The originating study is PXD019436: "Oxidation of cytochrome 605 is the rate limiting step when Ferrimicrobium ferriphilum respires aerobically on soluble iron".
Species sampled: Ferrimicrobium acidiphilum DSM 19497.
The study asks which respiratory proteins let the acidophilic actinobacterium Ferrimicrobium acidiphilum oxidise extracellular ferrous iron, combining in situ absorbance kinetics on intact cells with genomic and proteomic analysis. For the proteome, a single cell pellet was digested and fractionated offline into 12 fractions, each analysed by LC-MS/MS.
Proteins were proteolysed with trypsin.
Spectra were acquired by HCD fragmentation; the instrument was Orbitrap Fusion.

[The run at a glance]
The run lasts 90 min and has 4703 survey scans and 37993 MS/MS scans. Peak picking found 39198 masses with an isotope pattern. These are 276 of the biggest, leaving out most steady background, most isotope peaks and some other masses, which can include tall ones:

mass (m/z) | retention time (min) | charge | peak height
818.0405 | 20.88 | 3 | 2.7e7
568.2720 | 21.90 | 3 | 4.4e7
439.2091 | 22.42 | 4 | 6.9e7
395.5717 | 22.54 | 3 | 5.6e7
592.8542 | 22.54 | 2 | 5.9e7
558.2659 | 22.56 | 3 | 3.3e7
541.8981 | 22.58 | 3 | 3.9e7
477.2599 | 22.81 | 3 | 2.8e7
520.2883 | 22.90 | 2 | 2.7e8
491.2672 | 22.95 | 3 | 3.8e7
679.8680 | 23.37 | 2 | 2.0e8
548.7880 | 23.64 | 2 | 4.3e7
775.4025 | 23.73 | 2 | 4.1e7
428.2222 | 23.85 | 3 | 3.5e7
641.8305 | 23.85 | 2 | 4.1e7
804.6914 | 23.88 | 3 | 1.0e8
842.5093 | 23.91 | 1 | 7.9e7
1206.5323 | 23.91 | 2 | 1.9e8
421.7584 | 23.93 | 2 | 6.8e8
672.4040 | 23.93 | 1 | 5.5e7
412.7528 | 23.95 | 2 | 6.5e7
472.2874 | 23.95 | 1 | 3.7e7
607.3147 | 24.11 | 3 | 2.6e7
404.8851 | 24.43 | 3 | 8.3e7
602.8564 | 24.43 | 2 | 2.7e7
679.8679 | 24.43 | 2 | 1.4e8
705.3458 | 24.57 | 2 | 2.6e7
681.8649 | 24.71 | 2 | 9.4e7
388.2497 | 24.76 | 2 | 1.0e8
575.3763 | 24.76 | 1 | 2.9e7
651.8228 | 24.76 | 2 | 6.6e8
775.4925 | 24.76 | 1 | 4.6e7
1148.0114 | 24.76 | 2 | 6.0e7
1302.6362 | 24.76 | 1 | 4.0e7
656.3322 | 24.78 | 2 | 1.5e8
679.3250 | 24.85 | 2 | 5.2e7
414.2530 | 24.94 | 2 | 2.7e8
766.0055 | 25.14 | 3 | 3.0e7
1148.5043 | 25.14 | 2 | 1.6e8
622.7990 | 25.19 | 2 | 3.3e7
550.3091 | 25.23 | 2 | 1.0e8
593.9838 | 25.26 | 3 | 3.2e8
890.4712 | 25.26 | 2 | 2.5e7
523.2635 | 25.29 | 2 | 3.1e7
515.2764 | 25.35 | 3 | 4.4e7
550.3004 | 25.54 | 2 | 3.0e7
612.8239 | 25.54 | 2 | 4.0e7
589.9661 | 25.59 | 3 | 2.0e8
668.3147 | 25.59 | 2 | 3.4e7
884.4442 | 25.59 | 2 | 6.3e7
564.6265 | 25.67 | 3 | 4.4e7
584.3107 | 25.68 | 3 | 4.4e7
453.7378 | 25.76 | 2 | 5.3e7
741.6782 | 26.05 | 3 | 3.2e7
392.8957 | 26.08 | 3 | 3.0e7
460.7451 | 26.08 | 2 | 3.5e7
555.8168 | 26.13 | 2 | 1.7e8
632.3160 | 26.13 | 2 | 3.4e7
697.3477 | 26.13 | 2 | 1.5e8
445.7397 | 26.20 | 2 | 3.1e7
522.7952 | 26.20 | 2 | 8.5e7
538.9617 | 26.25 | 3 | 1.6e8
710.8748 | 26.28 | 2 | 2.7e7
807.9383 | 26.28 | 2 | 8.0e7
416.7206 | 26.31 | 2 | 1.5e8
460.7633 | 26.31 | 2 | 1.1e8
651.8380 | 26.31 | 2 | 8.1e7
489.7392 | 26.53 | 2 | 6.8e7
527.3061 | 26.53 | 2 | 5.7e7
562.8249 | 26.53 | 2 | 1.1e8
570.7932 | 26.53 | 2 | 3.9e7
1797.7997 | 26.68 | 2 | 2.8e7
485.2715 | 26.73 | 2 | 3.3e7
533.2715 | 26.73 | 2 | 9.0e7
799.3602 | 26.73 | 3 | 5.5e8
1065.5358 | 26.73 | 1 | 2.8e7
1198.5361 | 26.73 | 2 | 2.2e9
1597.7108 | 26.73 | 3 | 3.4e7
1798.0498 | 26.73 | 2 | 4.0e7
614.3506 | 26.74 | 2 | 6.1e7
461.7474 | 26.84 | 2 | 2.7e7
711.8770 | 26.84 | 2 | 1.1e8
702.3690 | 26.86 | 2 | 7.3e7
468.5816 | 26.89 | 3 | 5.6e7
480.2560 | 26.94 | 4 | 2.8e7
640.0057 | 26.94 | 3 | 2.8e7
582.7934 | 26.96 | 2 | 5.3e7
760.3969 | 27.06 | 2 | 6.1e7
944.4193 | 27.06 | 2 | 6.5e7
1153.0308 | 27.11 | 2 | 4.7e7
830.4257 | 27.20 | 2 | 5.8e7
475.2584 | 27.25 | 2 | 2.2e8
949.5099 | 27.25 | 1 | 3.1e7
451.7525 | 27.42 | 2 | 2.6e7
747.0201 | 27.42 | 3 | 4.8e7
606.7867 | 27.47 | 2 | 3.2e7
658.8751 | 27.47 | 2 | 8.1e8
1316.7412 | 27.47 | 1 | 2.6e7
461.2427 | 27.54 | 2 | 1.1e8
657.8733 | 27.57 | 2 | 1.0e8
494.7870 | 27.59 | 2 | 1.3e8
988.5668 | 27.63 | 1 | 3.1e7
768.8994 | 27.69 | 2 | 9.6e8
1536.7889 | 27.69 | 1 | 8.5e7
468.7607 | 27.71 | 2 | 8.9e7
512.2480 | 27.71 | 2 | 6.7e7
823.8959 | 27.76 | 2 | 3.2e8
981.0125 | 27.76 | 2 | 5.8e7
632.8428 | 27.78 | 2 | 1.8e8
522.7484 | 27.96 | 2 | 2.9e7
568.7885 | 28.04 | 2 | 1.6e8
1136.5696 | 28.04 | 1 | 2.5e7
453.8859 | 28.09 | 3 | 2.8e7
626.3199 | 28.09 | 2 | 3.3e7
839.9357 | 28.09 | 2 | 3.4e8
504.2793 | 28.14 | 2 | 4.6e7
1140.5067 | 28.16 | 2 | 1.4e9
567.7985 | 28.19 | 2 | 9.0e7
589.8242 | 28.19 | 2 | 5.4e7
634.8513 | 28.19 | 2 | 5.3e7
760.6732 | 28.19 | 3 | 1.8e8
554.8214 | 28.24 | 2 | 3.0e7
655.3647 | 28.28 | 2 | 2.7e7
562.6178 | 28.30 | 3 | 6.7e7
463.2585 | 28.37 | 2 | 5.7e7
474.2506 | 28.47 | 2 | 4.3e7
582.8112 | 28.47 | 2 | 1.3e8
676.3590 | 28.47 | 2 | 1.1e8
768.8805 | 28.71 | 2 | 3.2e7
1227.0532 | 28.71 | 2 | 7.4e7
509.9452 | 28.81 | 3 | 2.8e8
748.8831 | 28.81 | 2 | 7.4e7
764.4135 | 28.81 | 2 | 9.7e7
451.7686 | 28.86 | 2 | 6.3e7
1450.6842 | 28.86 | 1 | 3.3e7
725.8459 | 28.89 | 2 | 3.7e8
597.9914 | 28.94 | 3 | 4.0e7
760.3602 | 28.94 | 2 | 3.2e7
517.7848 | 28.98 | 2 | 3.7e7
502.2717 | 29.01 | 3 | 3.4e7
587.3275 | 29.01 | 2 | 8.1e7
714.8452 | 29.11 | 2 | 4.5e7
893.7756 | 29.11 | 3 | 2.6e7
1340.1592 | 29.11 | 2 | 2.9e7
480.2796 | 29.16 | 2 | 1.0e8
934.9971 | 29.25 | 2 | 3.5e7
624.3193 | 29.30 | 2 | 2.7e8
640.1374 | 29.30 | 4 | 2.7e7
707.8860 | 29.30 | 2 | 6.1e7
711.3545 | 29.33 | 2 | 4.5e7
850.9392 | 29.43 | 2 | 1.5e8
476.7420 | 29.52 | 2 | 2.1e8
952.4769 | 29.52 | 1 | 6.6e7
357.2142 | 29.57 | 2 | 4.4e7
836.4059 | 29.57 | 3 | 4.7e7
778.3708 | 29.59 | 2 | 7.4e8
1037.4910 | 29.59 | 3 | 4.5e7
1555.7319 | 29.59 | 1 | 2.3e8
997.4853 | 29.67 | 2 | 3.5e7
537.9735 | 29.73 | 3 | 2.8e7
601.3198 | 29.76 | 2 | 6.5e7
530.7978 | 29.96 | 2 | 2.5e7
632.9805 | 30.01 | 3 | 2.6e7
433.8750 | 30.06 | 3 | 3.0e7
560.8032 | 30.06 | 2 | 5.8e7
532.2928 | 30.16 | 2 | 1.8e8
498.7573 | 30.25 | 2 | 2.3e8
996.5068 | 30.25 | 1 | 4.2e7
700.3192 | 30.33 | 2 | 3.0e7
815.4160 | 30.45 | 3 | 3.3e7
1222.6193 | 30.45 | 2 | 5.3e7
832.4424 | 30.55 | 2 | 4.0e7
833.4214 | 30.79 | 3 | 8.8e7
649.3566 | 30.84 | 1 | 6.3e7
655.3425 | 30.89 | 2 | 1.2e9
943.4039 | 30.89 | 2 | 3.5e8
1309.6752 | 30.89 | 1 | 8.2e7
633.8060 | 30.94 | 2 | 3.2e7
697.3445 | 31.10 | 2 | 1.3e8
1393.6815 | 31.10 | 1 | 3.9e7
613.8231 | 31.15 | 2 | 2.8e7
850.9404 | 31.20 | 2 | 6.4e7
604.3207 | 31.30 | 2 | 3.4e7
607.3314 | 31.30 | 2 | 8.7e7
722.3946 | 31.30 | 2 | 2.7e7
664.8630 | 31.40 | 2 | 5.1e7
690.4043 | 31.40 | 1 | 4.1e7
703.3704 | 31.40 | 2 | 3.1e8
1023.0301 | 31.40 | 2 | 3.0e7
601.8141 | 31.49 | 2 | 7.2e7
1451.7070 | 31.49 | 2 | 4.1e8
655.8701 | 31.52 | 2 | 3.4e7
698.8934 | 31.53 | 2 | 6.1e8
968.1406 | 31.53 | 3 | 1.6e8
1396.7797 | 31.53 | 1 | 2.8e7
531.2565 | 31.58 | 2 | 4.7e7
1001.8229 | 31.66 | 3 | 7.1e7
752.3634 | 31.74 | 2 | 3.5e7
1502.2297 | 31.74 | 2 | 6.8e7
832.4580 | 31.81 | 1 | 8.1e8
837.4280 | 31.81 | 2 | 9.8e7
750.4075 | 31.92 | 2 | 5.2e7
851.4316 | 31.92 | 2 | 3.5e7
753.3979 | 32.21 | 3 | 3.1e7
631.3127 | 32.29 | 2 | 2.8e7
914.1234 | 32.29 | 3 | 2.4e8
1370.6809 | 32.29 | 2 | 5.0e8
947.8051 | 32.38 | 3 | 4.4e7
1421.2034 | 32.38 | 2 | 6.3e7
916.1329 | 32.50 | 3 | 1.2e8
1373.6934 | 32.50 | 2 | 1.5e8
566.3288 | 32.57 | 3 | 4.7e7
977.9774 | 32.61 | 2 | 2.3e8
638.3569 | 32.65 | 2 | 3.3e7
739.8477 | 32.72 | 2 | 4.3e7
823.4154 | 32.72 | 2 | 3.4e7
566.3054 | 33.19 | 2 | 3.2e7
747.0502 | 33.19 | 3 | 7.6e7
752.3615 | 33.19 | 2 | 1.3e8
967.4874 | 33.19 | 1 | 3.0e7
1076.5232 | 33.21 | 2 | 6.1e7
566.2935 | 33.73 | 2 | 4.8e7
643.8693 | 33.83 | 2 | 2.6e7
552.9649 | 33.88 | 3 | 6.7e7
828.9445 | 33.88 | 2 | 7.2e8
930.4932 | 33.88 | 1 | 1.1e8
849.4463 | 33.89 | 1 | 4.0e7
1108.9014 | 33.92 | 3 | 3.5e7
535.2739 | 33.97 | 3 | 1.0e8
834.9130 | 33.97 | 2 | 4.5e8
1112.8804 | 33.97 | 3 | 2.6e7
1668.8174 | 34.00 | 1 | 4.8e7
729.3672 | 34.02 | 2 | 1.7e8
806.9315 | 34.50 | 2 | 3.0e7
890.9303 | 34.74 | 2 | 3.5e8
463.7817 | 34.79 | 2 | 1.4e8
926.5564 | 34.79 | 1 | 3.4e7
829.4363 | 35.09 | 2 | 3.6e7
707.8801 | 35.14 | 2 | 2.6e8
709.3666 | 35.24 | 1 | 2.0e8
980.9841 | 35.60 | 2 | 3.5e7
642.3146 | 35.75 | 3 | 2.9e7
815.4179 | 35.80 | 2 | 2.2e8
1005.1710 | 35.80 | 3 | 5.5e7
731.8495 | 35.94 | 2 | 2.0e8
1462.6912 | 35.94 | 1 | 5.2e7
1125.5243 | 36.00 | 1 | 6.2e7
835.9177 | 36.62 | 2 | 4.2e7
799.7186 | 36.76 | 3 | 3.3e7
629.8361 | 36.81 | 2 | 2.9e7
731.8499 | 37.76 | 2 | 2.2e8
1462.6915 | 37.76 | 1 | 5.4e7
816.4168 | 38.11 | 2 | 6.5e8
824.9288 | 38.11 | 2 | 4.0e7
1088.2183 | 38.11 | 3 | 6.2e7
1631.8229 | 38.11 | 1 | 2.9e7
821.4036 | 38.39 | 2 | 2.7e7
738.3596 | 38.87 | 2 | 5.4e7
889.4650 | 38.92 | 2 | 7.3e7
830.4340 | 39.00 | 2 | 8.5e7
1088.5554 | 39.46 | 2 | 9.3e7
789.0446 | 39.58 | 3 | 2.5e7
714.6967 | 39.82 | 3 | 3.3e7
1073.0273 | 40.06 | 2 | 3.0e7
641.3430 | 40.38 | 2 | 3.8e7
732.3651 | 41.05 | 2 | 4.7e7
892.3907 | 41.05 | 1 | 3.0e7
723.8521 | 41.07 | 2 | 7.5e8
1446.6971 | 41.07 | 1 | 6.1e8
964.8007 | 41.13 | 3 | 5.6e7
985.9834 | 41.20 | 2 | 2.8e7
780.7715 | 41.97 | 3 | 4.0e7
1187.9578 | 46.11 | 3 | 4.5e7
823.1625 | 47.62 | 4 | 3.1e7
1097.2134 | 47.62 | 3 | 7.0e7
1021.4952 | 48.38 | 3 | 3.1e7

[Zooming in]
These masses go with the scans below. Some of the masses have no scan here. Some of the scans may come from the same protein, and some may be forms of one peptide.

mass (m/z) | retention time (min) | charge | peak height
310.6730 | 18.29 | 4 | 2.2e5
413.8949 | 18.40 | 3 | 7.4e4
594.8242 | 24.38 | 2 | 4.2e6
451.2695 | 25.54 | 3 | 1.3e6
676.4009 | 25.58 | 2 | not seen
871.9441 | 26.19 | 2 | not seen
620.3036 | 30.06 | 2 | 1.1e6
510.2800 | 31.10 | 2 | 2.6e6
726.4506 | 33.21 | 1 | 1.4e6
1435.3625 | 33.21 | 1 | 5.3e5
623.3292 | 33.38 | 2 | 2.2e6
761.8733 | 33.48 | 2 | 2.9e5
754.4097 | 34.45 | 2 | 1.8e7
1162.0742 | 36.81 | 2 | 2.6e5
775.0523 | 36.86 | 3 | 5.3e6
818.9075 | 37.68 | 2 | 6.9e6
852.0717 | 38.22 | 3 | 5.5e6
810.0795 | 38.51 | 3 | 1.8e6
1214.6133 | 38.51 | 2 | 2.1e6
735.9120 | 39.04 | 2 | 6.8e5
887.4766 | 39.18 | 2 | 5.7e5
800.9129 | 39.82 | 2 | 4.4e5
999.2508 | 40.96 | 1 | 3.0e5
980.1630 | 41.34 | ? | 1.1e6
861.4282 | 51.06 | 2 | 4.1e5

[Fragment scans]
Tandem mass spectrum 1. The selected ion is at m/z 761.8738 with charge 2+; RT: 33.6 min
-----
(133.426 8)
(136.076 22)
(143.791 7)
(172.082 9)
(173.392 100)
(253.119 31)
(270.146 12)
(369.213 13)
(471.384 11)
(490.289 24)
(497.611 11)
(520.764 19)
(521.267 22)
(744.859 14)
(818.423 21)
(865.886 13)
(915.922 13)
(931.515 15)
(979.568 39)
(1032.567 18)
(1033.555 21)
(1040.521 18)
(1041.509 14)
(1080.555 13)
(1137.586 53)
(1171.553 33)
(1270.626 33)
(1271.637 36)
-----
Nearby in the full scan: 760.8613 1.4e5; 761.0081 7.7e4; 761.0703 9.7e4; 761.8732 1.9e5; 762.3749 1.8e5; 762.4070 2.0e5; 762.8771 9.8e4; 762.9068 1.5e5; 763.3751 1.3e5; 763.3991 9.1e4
Peak labels: none made
Rank 1: no confident match

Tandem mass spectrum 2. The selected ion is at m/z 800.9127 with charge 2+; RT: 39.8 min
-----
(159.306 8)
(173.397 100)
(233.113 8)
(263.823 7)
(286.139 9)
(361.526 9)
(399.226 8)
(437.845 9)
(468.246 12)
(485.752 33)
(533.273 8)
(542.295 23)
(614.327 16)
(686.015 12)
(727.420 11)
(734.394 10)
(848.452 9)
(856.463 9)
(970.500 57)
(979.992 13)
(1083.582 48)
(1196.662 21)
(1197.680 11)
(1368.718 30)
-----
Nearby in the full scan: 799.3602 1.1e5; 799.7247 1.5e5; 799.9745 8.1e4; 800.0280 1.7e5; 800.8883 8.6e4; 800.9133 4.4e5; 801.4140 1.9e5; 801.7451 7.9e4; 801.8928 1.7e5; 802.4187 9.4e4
Peak labels: 233.113 = y2, 614.327 = b6, 727.420 = b7, 856.463 = b8, 970.500 = b9, 485.752 = b9^2, 1083.582 = b10, 542.295 = b10^2, 1196.662 = b11, 1368.718 = b13, 734.394 = b14^2, 286.139 = internal LGD, 399.226 = internal LLGD
Rank 1: RIAGSELQ(deam)NLLGDVD
Probability correct: 85%
Runners-up: RIAGSELQN(deam)LLGDVD, 15%
Same sequence; the site is what is uncertain.

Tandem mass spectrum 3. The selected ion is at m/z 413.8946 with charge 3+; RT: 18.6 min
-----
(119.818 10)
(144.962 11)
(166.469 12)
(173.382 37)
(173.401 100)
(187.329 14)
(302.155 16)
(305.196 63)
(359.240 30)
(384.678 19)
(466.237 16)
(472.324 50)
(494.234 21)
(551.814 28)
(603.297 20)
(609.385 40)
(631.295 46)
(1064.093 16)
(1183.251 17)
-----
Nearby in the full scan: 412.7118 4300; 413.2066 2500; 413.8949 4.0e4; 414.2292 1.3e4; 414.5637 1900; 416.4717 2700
Peak labels: 359.240 = y3, 472.324 = y4, 609.385 = y5, 305.196 = y5^2, 551.814 = y10^2, 494.234 = b5, 631.295 = b6, 384.678 = b7^2, 603.297 = a6
Rank 1: HGEGLHHIALR
Probability correct: 99%

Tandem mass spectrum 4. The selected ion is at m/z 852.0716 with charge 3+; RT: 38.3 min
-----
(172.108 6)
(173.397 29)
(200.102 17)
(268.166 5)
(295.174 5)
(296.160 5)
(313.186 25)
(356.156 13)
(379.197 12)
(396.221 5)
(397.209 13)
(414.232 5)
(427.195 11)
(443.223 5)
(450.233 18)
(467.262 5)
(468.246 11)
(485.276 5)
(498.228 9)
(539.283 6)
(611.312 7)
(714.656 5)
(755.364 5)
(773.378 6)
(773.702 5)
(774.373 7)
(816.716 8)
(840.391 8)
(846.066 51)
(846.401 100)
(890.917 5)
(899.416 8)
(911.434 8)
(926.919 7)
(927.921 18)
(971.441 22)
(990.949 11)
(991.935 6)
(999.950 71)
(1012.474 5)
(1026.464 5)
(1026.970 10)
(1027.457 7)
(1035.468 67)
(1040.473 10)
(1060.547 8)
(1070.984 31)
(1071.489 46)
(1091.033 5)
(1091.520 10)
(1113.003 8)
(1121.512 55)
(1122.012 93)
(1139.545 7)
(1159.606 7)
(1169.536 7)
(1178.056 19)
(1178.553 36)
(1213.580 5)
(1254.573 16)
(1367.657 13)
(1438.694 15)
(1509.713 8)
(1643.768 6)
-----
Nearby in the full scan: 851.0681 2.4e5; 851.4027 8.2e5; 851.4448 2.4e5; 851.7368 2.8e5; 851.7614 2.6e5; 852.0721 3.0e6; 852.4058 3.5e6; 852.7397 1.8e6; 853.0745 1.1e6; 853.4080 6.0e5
Peak labels: 356.156 = y3, 427.195 = y4, 498.228 = y5, 611.312 = y6, 774.373 = y7, 911.434 = y8, 1040.473 = y9, 1139.545 = y10, 1254.573 = y11, 1367.657 = y12, 1438.694 = y13, 1509.713 = y14, 755.364 = y14^2, 899.416 = y16^2, 927.921 = y17^2, 971.441 = y18^2, 999.950 = y19^2, 1035.468 = y20^2, 1070.984 = y21^2, 1121.512 = y22^2, 1178.056 = y23^2, 1213.580 = y24^2, 200.102 = b2, 313.186 = b3, 414.232 = b4, 485.276 = b5, 1643.768 = b17, 890.917 = b18^2, 990.949 = y19-H2O^2, 1026.464 = y20-H2O^2, 1113.003 = y22-NH3^2, 295.174 = b3-H2O, 296.160 = b3-NH3, 396.221 = b4-H2O, 397.209 = b4-NH3, 467.262 = b5-H2O, 468.246 = b5-NH3, 539.283 = b6-NH3, 1027.457 = b11-H2O, 1169.536 = b13-H2O, 1091.033 = b22-H2O^2, 1091.520 = b22-NH3^2, 172.108 = a2, 846.066 = prec-H2O^3, 846.401 = prec-NH3^3, 1026.970 = y20-H2O^2 M+1, 1071.489 = y21^2 M+1, 1122.012 = y22^2 M+1, 1178.553 = y23^2 M+1
Rank 1: QAITAAGSGC(cam)QAALDVEHYLAAHEA
Probability correct: 99%

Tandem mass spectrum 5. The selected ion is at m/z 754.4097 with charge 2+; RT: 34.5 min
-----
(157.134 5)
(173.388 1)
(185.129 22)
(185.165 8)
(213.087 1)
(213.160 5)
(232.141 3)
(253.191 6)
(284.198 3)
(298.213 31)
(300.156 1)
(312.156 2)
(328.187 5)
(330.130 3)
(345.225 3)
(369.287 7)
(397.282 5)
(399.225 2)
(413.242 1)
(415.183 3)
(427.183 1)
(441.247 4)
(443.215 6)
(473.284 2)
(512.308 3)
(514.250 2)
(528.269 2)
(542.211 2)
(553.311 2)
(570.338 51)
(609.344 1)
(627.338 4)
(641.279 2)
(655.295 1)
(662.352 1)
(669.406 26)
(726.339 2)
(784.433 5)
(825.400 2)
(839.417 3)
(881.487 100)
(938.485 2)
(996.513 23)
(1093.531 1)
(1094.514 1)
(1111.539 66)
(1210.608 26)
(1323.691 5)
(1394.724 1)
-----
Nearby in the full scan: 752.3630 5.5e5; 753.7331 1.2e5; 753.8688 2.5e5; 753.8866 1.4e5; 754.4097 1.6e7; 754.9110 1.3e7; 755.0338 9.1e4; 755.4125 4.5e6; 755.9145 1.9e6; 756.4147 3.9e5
Peak labels: 232.141 = y2, 345.225 = y3, 473.284 = y5, 570.338 = y6, 669.406 = y7, 784.433 = y8, 881.487 = y9, 441.247 = y9^2, 996.513 = y10, 1111.539 = y11, 1210.608 = y12, 1323.691 = y13, 662.352 = y13^2, 1394.724 = y14, 185.129 = b2, 298.213 = b3, 397.282 = b4, 512.308 = b5, 627.338 = b6, 839.417 = b8, 938.485 = b9, 553.311 = y6-NH3, 1093.531 = y11-H2O, 1094.514 = y11-NH3, 157.134 = a2, 369.287 = a4, 185.165 = internal LV-CO, 213.087 = internal DP, 213.160 = internal LV, 284.198 = internal ALV, 312.156 = internal PDV, 328.187 = internal LVD, 330.130 = internal VDD, 399.225 = internal ALVD, 427.183 = internal VDDP, 443.215 = internal LVDD
Rank 1: LALVDDPDVPGALGR
Probability correct: 99%

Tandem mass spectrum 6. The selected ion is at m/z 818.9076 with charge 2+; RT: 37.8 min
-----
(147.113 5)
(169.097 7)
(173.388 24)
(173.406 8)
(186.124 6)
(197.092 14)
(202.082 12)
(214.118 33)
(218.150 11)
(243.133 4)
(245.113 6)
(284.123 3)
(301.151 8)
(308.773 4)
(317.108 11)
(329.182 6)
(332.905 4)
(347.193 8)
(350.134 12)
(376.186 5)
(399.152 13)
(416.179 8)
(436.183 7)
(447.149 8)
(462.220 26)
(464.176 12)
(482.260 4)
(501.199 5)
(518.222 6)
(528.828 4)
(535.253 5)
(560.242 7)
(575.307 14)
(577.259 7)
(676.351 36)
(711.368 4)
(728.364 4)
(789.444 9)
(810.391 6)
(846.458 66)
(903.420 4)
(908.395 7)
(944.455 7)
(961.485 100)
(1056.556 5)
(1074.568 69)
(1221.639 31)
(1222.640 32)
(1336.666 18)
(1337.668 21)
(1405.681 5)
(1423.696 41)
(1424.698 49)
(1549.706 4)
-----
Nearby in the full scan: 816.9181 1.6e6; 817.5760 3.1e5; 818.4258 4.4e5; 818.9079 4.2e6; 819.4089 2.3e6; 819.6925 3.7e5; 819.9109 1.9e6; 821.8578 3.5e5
Peak labels: 147.113 = y1, 218.150 = y2, 347.193 = y3, 462.220 = y4, 575.307 = y5, 676.351 = y6, 789.444 = y7, 846.458 = y8, 961.485 = y9, 1074.568 = y10, 1221.639 = y11, 1336.666 = y12, 1423.696 = y13, 214.118 = b2, 301.151 = b3, 416.179 = b4, 329.182 = y3-H2O, 944.455 = y9-NH3, 1056.556 = y10-H2O, 1405.681 = y13-H2O, 197.092 = b2-NH3, 284.123 = b3-NH3, 399.152 = b4-NH3, 186.124 = a2, 810.391 = prec-NH3^2, 202.082 = internal NS, 317.108 = internal NSD, 350.134 = internal SDF, 376.186 = internal DFL, 464.176 = internal NSDF, 1222.640 = y11 M+1, 1337.668 = y12 M+1, 1424.698 = y13 M+1
Rank 1: VNSDFLDGLTIDEAK
Probability correct: 99%

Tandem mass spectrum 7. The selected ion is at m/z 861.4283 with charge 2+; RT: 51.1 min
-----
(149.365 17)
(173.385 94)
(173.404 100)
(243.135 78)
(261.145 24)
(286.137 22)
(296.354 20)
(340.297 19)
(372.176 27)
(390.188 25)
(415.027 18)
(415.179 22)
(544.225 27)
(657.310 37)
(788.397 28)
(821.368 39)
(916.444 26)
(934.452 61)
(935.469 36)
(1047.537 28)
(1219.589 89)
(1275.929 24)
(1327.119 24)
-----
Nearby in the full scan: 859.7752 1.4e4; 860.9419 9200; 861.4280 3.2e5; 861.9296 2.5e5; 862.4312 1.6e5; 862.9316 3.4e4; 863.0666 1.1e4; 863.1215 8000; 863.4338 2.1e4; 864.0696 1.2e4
Peak labels: 261.145 = y2, 390.188 = y3, 788.397 = y7, 821.368 = b7, 934.452 = b8, 1047.537 = b9, 1219.589 = b11, 243.135 = y2-H2O, 372.176 = y3-H2O, 657.310 = y6-H2O, 916.444 = b8-H2O
Rank 1: ITQYADELLDGLEEL
Probability correct: 90%

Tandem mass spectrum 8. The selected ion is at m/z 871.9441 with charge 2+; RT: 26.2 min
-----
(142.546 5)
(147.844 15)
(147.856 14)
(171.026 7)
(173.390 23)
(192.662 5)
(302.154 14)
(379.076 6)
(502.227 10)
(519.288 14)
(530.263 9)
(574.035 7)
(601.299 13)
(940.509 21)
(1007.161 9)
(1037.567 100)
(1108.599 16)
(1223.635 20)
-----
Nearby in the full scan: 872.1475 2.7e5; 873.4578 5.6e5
Peak labels: none made
Rank 1: unassigned

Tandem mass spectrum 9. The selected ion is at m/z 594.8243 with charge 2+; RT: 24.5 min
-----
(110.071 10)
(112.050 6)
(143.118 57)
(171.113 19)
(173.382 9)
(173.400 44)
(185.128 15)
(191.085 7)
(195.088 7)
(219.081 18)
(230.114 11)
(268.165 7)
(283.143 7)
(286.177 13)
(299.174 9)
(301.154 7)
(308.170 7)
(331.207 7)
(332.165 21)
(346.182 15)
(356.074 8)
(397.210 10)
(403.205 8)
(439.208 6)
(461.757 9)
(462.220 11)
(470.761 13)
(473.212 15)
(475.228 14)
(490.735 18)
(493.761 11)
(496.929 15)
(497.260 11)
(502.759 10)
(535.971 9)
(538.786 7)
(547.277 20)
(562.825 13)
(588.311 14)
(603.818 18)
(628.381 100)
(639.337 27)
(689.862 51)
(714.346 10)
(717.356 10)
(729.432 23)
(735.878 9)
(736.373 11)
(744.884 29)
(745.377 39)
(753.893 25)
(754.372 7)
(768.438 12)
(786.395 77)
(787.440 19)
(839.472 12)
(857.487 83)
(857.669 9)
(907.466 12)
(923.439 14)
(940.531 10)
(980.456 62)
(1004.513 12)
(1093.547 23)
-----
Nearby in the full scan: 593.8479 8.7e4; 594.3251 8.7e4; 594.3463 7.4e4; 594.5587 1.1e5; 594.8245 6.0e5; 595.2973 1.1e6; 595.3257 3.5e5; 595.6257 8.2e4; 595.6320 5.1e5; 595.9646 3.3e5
Peak labels: 331.207 = y3, 628.381 = y6, 729.432 = y7, 857.487 = y9, 1004.513 = y10, 502.759 = y10^2, 185.128 = b2, 332.165 = b3, 403.205 = b4, 768.438 = y8-H2O, 839.472 = y9-H2O, 493.761 = y10-H2O^2, 268.165 = b3-CH4SO, 562.825 = prec-CH4SO^2, 230.114 = internal AGT
Rank 1: LAM(ox)AGTPSIGVR
Probability correct: 99%

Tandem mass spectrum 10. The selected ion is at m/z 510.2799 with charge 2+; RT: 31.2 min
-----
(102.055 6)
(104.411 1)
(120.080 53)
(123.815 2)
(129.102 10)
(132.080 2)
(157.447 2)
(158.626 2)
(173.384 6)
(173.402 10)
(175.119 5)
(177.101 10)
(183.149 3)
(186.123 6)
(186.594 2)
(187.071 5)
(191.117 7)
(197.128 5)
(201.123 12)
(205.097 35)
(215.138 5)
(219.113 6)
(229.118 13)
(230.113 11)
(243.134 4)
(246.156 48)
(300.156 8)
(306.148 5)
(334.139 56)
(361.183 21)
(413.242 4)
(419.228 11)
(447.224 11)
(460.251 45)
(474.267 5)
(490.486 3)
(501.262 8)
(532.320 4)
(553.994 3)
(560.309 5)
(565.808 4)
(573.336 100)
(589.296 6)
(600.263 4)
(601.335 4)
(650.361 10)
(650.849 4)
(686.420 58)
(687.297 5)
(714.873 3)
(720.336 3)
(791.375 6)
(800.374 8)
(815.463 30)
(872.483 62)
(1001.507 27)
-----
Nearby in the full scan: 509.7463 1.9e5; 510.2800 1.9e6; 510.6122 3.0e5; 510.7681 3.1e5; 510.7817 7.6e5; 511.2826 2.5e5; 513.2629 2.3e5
Peak labels: 175.119 = y1, 246.156 = y2, 361.183 = y3, 460.251 = y4, 573.336 = y5, 686.420 = y6, 815.463 = y7, 872.483 = y8, 205.097 = b2, 334.139 = b3, 447.224 = b4, 560.309 = b5, 177.101 = a2, 306.148 = a3, 419.228 = a4, 187.071 = internal GE, 215.138 = internal EI-CO, 243.134 = internal EI, 300.156 = internal GEI, 413.242 = internal GEIL, 102.055 = imm. E, 120.080 = imm. F
Rank 1: FGEILVDAR
Probability correct: 99%
Likely also present: VELGKPIAMDEGLR (3+), giving 229.118 = b2, 474.267 = y4, 589.296 = y5, 720.336 = y6, 791.375 = y7, 1001.507 = y9

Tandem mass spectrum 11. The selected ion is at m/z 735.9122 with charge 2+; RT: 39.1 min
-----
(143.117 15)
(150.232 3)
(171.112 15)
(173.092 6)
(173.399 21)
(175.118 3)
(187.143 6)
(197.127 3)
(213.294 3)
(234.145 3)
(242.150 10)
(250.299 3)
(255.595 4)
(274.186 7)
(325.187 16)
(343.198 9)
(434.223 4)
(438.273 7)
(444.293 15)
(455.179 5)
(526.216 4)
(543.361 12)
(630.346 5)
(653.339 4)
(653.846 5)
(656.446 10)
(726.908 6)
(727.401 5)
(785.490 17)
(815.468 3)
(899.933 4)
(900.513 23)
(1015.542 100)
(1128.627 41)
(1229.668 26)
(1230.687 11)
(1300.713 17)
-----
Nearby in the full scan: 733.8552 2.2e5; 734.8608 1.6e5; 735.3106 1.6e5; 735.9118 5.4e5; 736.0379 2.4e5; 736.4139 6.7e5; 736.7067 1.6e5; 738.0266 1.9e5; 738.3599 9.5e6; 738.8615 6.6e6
Peak labels: none made
Rank 1: none found

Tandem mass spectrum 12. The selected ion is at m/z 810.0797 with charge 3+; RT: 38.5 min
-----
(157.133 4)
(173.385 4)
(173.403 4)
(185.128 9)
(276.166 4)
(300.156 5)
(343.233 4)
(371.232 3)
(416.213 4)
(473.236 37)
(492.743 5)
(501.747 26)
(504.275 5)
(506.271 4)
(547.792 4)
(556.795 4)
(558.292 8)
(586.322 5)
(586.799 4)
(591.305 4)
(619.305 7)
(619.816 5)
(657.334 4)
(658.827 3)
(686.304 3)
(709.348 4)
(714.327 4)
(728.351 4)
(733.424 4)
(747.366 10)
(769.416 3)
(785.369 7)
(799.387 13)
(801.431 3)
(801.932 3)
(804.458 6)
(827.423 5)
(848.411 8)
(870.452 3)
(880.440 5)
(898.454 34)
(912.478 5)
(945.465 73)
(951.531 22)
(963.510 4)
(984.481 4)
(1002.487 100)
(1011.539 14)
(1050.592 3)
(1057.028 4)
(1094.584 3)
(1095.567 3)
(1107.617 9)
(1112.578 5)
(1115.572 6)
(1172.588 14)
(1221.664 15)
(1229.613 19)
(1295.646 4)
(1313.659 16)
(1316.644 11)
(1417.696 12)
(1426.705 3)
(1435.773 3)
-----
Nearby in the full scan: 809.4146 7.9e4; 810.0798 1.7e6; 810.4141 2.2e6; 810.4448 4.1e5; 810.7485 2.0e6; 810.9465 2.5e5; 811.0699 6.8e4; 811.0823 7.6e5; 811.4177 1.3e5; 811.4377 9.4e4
Peak labels: 276.166 = y2, 504.275 = y4, 619.305 = y5, 747.366 = y6, 848.411 = y7, 945.465 = y8, 473.236 = y8^2, 1002.487 = y9, 501.747 = y9^2, 1115.572 = y10, 558.292 = y10^2, 1172.588 = y11, 586.799 = y11^2, 1229.613 = y12, 1316.644 = y13, 658.827 = y13^2, 1417.696 = y14, 709.348 = y14^2, 185.128 = b2, 728.351 = b7, 799.387 = b8, 898.454 = b9, 1011.539 = b10, 1112.578 = b11, 1313.659 = b14, 984.481 = y9-H2O, 492.743 = y9-H2O^2, 880.440 = b9-H2O, 1094.584 = b11-H2O, 1295.646 = b14-H2O, 157.133 = a2, 870.452 = a9
Rank 1: LALEDADAVITSGGLGPTQDDITR
Probability correct: 99%

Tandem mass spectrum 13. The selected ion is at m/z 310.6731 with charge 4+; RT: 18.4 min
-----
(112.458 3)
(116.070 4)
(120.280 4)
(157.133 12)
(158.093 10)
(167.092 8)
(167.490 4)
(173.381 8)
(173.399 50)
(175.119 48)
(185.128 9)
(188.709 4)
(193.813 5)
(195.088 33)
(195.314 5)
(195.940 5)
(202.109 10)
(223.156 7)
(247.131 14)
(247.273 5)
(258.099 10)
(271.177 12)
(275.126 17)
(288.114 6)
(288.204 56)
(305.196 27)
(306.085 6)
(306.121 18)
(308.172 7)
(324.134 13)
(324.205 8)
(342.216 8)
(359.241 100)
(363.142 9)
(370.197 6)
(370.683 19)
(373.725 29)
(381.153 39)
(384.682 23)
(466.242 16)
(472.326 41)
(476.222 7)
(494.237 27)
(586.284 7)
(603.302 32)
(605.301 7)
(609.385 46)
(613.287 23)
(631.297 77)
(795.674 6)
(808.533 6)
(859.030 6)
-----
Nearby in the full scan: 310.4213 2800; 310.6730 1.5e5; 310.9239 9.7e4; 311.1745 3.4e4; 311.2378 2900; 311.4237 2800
The same neutral mass as scan 3, in a different charge state and at about the same time. Shared peaks include scan 3's b5, b6, b7^2, y3, y4, y5 and y5^2.
Peak labels: 175.119 = y1, 288.204 = y2, 359.241 = y3, 472.326 = y4, 609.385 = y5, 305.196 = y5^2, 373.725 = y6^2, 195.088 = b2, 324.134 = b3, 381.153 = b4, 494.237 = b5, 631.297 = b6, 384.682 = b7^2, 158.093 = y1-NH3, 271.177 = y2-NH3, 342.216 = y3-NH3, 306.121 = b3-H2O, 363.142 = b4-H2O, 476.222 = b5-H2O, 613.287 = b6-H2O, 167.092 = a2, 466.242 = a5, 603.302 = a6, 157.133 = internal IA-CO, 185.128 = internal IA, 247.131 = internal HH-CO, 275.126 = internal HH, 308.172 = internal GLH
Rank 1: HGEGLHHIALR
Probability correct: 99%

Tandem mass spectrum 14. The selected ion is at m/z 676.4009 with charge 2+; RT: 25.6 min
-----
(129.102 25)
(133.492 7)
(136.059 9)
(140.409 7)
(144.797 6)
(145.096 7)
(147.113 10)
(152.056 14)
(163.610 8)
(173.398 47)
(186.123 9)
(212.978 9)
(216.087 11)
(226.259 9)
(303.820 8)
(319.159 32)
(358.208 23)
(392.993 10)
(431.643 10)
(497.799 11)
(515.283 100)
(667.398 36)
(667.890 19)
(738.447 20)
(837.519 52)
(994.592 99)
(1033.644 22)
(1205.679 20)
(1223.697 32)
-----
Peak labels: 147.113 = y1, 319.159 = y3, 515.283 = y5, 994.592 = y10, 497.799 = y10^2, 1223.697 = y13, 186.123 = b2, 358.208 = b4, 738.447 = b8, 837.519 = b9, 1033.644 = b11, 1205.679 = b13, 129.102 = y1-H2O, 667.398 = prec-H2O^2, 667.890 = prec-NH3^2
Rank 1: KGTAPGLIVPVGDK
Probability correct: 99%

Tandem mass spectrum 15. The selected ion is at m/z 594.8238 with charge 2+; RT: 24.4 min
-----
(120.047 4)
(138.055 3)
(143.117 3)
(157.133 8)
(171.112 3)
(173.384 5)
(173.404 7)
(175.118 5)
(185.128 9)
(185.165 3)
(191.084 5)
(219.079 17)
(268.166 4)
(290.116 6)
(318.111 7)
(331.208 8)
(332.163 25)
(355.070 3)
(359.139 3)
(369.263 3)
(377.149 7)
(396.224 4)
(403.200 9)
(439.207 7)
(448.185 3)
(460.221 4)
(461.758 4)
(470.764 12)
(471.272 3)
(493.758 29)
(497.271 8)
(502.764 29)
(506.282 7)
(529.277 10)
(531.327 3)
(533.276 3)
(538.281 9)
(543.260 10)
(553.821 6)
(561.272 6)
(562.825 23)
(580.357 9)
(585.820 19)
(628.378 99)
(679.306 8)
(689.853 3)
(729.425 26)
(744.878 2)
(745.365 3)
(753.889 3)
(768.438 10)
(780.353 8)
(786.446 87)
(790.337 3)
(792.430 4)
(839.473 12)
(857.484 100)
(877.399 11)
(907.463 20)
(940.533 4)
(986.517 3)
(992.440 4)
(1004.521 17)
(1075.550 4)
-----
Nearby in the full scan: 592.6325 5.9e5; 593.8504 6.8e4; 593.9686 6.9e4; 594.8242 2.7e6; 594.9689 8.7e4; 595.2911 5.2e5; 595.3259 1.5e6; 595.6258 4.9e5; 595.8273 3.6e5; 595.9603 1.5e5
The same precursor as scan 9 and at about the same time. Recurring here: scan 9's b3, b4, y3, y6, y7, y9, y10 and y10^2.
Peak labels: 175.118 = y1, 331.208 = y3, 531.327 = y5, 628.378 = y6, 729.425 = y7, 786.446 = y8, 857.484 = y9, 1004.521 = y10, 502.764 = y10^2, 1075.550 = y11, 538.281 = y11^2, 185.128 = b2, 332.163 = b3, 403.200 = b4, 460.221 = b5, 561.272 = b6, 745.365 = b8, 768.438 = y8-H2O, 839.473 = y9-H2O, 986.517 = y10-H2O, 470.764 = y10-CH4SO^2, 493.758 = y10-H2O^2, 506.282 = y11-CH4SO^2, 529.277 = y11-H2O^2, 268.166 = b3-CH4SO, 396.224 = b5-CH4SO, 497.271 = b6-CH4SO, 543.260 = b6-H2O, 157.133 = a2, 533.276 = a6, 562.825 = prec-CH4SO^2, 585.820 = prec-H2O^2, 143.117 = internal IG-CO, 171.112 = internal IG, 191.084 = internal AM(ox)-CO, 219.079 = internal AM(ox), 290.116 = internal AM(ox)A, 377.149 = internal M(ox)AGT
Rank 1: LAM(ox)AGTPSIGVR
Probability correct: 99%

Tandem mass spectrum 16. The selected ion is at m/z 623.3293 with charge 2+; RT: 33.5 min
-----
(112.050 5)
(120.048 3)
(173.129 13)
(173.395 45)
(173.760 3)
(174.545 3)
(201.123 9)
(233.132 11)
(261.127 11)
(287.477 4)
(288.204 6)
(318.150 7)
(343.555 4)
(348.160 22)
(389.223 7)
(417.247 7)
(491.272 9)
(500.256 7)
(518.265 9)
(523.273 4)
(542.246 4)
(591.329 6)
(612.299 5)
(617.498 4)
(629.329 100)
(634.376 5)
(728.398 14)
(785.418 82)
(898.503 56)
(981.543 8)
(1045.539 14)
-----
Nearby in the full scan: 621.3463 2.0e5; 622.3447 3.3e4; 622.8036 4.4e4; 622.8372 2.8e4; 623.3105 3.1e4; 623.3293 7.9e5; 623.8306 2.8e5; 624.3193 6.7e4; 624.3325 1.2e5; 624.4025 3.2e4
Peak labels: 288.204 = y2, 417.247 = y3, 629.329 = y5, 728.398 = y6, 785.418 = y7, 898.503 = y8, 1045.539 = y9, 523.273 = y9^2, 201.123 = b2, 348.160 = b3, 518.265 = b5, 612.299 = y5-NH3, 981.543 = y9-CH4SO, 491.272 = y9-CH4SO^2, 500.256 = b5-H2O, 173.129 = a2, 591.329 = prec-CH4SO^2, 233.132 = internal LM(ox)-CO, 261.127 = internal LM(ox), 318.150 = internal M(ox)LG
Rank 1: SLM(ox)LGVPDELR
Probability correct: 99%

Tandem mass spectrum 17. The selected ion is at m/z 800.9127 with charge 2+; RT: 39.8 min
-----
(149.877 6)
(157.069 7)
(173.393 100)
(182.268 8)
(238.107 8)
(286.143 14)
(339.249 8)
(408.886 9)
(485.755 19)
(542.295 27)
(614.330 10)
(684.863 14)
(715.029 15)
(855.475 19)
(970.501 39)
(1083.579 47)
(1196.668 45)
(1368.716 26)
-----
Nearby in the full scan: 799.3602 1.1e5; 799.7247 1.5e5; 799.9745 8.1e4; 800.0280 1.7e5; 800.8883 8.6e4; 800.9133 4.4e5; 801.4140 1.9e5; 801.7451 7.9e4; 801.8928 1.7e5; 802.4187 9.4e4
Same precursor as scan 2 and at about the same time. A modification may sit on another residue here, which would move the fragments between the two sites. Shared peaks include that scan's b6, b9, b9^2, b10, b10^2, b11 and b13.
Peak labels: 614.330 = b6, 855.475 = b8, 970.501 = b9, 485.755 = b9^2, 1083.579 = b10, 542.295 = b10^2, 1196.668 = b11, 1368.716 = b13, 684.863 = b13^2, 286.143 = internal LGD
Rank 1: RIAGSELQN(deam)LLGDVD
Probability correct: 90%

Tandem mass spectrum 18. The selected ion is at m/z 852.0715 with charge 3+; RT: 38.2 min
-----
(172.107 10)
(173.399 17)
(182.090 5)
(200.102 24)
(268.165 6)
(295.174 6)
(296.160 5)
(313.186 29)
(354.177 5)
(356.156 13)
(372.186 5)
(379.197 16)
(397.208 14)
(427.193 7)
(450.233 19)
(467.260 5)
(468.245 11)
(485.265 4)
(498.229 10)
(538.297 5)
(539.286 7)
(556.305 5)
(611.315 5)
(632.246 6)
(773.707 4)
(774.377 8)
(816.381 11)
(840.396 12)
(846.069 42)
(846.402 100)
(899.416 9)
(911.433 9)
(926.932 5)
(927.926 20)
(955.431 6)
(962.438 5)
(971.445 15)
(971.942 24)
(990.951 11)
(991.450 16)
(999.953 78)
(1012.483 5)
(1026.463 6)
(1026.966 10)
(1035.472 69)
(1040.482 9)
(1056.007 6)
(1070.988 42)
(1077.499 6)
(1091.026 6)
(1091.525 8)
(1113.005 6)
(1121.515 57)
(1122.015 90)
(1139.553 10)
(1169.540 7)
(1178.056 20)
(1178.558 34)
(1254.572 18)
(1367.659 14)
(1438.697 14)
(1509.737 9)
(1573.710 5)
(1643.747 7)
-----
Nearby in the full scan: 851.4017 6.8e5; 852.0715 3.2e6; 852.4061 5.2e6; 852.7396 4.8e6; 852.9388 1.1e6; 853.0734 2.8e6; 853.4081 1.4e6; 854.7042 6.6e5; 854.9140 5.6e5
Same precursor as scan 4 and at about the same time. Shared peaks include scan 4's y16^2, y17^2, y18^2, y19^2, y20^2, y21^2, y22^2 and y23^2.
Peak labels: 356.156 = y3, 427.193 = y4, 498.229 = y5, 611.315 = y6, 774.377 = y7, 911.433 = y8, 1040.482 = y9, 1139.553 = y10, 1254.572 = y11, 1367.659 = y12, 1438.697 = y13, 1509.737 = y14, 899.416 = y16^2, 927.926 = y17^2, 971.445 = y18^2, 999.953 = y19^2, 1035.472 = y20^2, 1070.988 = y21^2, 1121.515 = y22^2, 1178.056 = y23^2, 200.102 = b2, 313.186 = b3, 485.265 = b5, 556.305 = b6, 962.438 = y18-H2O^2, 990.951 = y19-H2O^2, 991.450 = y19-NH3^2, 1026.463 = y20-H2O^2, 1026.966 = y20-NH3^2, 1113.005 = y22-NH3^2, 182.090 = b2-H2O, 295.174 = b3-H2O, 296.160 = b3-NH3, 397.208 = b4-NH3, 467.260 = b5-H2O, 468.245 = b5-NH3, 538.297 = b6-H2O, 539.286 = b6-NH3, 1169.540 = b13-H2O, 1056.007 = b21-NH3^2, 1091.026 = b22-H2O^2, 1091.525 = b22-NH3^2, 172.107 = a2, 846.069 = prec-H2O^3, 846.402 = prec-NH3^3, 971.942 = y18^2 M+1, 1122.015 = y22^2 M+1, 1178.558 = y23^2 M+1
Rank 1: QAITAAGSGC(cam)QAALDVEHYLAAHEA
Probability correct: 99%

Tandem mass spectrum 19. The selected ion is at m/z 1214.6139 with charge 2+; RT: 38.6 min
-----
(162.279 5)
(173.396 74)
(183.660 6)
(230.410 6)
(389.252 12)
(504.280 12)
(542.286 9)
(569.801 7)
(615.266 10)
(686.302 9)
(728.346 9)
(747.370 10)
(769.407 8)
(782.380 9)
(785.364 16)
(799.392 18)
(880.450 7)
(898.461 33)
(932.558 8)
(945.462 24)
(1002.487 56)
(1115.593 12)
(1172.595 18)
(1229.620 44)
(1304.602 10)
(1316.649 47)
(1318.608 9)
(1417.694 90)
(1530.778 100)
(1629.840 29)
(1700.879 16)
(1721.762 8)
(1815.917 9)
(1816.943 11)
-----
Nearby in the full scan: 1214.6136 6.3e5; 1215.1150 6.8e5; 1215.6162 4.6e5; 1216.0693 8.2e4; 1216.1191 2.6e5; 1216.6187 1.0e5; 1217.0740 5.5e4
The same neutral mass as scan 12, in a different charge state and at about the same time. Recurring here: scan 12's y4, y6, y8, y9, y11, y12, y13 and y14.
Peak labels: 389.252 = y3, 504.280 = y4, 747.370 = y6, 945.462 = y8, 1002.487 = y9, 1172.595 = y11, 1229.620 = y12, 1316.649 = y13, 1417.694 = y14, 1530.778 = y15, 1629.840 = y16, 1700.879 = y17, 1815.917 = y18, 542.286 = b5, 728.346 = b7, 799.392 = b8, 898.461 = b9, 880.450 = b9-H2O
Rank 1: LALEDADAVITSGGLGPTQDDITR
Probability correct: 99%

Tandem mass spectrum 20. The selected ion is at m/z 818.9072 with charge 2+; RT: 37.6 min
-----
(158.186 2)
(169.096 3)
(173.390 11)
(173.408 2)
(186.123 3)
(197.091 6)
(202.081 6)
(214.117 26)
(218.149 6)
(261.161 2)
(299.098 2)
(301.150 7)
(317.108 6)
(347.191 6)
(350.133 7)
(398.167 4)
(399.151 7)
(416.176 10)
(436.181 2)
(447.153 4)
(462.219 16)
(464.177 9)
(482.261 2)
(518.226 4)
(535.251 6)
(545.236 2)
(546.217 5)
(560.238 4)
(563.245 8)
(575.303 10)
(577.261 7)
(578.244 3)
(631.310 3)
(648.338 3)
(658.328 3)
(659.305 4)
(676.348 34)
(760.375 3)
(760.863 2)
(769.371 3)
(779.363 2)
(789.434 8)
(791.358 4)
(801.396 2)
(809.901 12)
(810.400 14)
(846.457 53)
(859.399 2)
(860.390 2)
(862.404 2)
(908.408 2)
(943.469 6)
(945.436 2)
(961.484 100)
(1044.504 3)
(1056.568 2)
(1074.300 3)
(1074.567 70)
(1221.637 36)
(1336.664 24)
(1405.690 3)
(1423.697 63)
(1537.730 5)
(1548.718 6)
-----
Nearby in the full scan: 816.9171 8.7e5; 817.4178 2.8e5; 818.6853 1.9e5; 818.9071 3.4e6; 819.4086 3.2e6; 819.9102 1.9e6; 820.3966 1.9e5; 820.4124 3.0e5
The same precursor as scan 6 and at about the same time. Recurring here: that scan's y6, y7, y8, y9, y10, y11, y12 and y13.
Peak labels: 218.149 = y2, 347.191 = y3, 462.219 = y4, 575.303 = y5, 676.348 = y6, 789.434 = y7, 846.457 = y8, 961.484 = y9, 1074.567 = y10, 1221.637 = y11, 1336.664 = y12, 1423.697 = y13, 1537.730 = y14, 769.371 = y14^2, 214.117 = b2, 301.150 = b3, 416.176 = b4, 563.245 = b5, 791.358 = b7, 1056.568 = y10-H2O, 1405.690 = y13-H2O, 760.375 = y14-H2O^2, 760.863 = y14-NH3^2, 197.091 = b2-NH3, 398.167 = b4-H2O, 399.151 = b4-NH3, 545.236 = b5-H2O, 546.217 = b5-NH3, 659.305 = b6-NH3, 1044.504 = b10-H2O, 186.123 = a2, 535.251 = a5, 809.901 = prec-H2O^2, 810.400 = prec-NH3^2, 202.081 = internal NS, 261.161 = internal FL, 299.098 = internal NSD-H2O, 317.108 = internal NSD, 350.133 = internal SDF, 464.177 = internal NSDF
Rank 1: VNSDFLDGLTIDEAK
Probability correct: 99%

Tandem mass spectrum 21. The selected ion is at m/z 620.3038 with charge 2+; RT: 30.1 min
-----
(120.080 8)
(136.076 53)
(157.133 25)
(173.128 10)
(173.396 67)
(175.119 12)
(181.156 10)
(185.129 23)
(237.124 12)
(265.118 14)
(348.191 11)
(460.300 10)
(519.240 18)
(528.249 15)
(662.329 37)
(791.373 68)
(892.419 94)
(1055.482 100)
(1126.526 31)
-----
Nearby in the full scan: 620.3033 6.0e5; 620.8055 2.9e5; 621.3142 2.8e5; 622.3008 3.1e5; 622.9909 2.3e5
Peak labels: 175.119 = y1, 662.329 = y5, 791.373 = y6, 892.419 = y7, 1055.482 = y8, 528.249 = y8^2, 1126.526 = y9, 185.129 = b2, 348.191 = b3, 519.240 = y8-H2O^2, 157.133 = a2, 237.124 = internal YT-CO, 265.118 = internal YT, 136.076 = imm. Y
Rank 1: LAYTEDSVWR
Probability correct: 99%

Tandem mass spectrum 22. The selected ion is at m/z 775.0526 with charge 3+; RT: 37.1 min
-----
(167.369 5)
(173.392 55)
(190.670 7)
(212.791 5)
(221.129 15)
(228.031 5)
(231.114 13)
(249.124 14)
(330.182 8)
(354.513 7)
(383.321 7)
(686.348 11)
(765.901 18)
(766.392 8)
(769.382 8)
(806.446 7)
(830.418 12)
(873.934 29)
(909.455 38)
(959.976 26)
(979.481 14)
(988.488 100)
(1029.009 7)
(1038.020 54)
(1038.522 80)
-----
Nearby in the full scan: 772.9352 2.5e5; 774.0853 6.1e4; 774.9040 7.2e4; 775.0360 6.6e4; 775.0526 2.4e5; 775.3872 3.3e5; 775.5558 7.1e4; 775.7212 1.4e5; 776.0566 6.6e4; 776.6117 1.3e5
Peak labels: 765.901 = y13^2, 830.418 = y14^2, 873.934 = y15^2, 909.455 = y16^2, 959.976 = y17^2, 988.488 = y18^2, 1038.020 = y19^2, 249.124 = b2, 979.481 = y18-H2O^2, 1029.009 = y19-H2O^2, 231.114 = b2-H2O, 330.182 = b3-H2O, 221.129 = a2, 769.382 = prec-NH3^3, 1038.522 = y19^2 M+1
Rank 1: FTVGTASESEALELLGREEER
Probability correct: 90%

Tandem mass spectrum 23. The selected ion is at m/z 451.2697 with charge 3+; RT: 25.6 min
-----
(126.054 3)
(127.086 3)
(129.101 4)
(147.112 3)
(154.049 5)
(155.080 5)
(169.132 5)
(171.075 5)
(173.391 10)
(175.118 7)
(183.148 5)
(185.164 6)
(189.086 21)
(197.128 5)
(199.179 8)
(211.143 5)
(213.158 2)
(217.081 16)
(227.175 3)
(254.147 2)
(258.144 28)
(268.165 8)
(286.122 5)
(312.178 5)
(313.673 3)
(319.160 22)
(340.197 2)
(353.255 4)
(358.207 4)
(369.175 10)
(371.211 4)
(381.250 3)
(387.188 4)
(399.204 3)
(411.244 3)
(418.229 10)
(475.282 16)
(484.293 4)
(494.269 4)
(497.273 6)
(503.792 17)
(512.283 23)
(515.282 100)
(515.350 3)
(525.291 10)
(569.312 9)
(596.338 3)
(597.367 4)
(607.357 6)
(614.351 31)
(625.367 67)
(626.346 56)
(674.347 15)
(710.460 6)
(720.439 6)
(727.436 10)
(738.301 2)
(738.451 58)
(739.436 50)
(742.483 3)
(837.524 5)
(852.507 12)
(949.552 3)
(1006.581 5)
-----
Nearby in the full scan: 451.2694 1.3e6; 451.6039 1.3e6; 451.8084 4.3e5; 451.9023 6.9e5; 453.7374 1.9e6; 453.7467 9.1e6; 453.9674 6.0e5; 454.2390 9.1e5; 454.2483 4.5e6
The same neutral mass as scan 14, in a different charge state and at about the same time. Shared peaks include that scan's b4, b8, b9, y1, y3 and y5.
Peak labels: 147.112 = y1, 319.160 = y3, 418.229 = y4, 515.282 = y5, 258.144 = y5^2, 614.351 = y6, 727.436 = y7, 358.207 = b4, 512.283 = b6, 625.367 = b7, 738.451 = b8, 837.524 = b9, 129.101 = y1-H2O, 497.273 = y5-H2O, 596.338 = y6-H2O, 340.197 = b4-H2O, 494.269 = b6-H2O, 607.357 = b7-H2O, 720.439 = b8-H2O, 597.367 = a7, 710.460 = a8, 127.086 = internal PG-CO, 155.080 = internal PG, 169.132 = internal VP-CO, 185.164 = internal IV-CO, 197.128 = internal VP, 199.179 = internal LI-CO, 213.158 = internal IV, 227.175 = internal LI, 254.147 = internal PVG, 268.165 = internal PGL, 369.175 = internal PVGD, 381.250 = internal PGLI
Rank 1: KGTAPGLIVPVGDK
Probability correct: 99%

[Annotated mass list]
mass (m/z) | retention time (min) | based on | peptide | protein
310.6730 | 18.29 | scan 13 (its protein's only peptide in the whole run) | HGEGLHHIALR | VOC domain-containing protein (A0A0D8FUD0) (rests on one peptide)
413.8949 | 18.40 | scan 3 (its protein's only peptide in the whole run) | HGEGLHHIALR | VOC domain-containing protein (A0A0D8FUD0) (rests on one peptide)
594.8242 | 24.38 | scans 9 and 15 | LAM(ox)AGTPSIGVR | Long-chain-fatty-acid--CoA ligase (A0A0D8FYC7)
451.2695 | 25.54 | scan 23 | KGTAPGLIVPVGDK | cinA
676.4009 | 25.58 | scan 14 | KGTAPGLIVPVGDK | cinA
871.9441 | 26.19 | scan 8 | no label | -
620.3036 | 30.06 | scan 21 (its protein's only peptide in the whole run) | LAYTEDSVWR | SnoaL-like domain protein (A0A0D8FV33) (rests on one peptide)
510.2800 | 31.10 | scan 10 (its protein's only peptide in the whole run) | FGEILVDAR | pgk (rests on one peptide)
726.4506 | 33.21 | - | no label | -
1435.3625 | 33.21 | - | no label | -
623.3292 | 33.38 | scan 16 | SLM(ox)LGVPDELR | trxB
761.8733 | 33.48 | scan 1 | no label | -
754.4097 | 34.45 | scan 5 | LALVDDPDVPGALGR | Long-chain-fatty-acid--CoA ligase (A0A0D8FYC7)
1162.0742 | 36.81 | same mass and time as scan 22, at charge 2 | FTVGTASESEALELLGREEER | cinA
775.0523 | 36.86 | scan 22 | FTVGTASESEALELLGREEER | cinA
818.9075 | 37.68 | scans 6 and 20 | VNSDFLDGLTIDEAK | leuS
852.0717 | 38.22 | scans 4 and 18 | QAITAAGSGC(cam)QAALDVEHYLAAHEA | trxB
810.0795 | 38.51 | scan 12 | LALEDADAVITSGGLGPTQDDITR | cinA
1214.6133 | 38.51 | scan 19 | LALEDADAVITSGGLGPTQDDITR | cinA
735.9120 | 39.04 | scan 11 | no label | -
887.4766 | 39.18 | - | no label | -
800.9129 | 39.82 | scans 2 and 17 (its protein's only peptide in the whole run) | RIAGSELQN(deam)LLGDVD | prcA2 (rests on one peptide)
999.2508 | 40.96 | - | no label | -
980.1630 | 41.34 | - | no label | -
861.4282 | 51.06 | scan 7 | ITQYADELLDGLEEL | leuS

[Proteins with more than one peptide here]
- Scans 4, 16 and 18: 2 peptides of Thioredoxin reductase (trxB, A0A0D8FW26). These scans cover residues 126-136 and 297-321 of its 321 residues.
- Scans 5, 9 and 15: 2 peptides of Long-chain-fatty-acid--CoA ligase (FEAC_01680, A0A0D8FYC7). These scans cover residues 22-36 and 340-351 of its 515 residues.
- Scans 6, 7 and 20: 2 peptides of Leucine--tRNA ligase (leuS, A0A0D8FV22). These scans cover residues 205-219 and 391-405 of its 820 residues.
- Scans 12, 14, 19, 22 and 23: 3 peptides of CinA-like protein (cinA, A0A0D8FVT7). These scans cover residues 51-74, 127-140 and 221-241 of its 413 residues.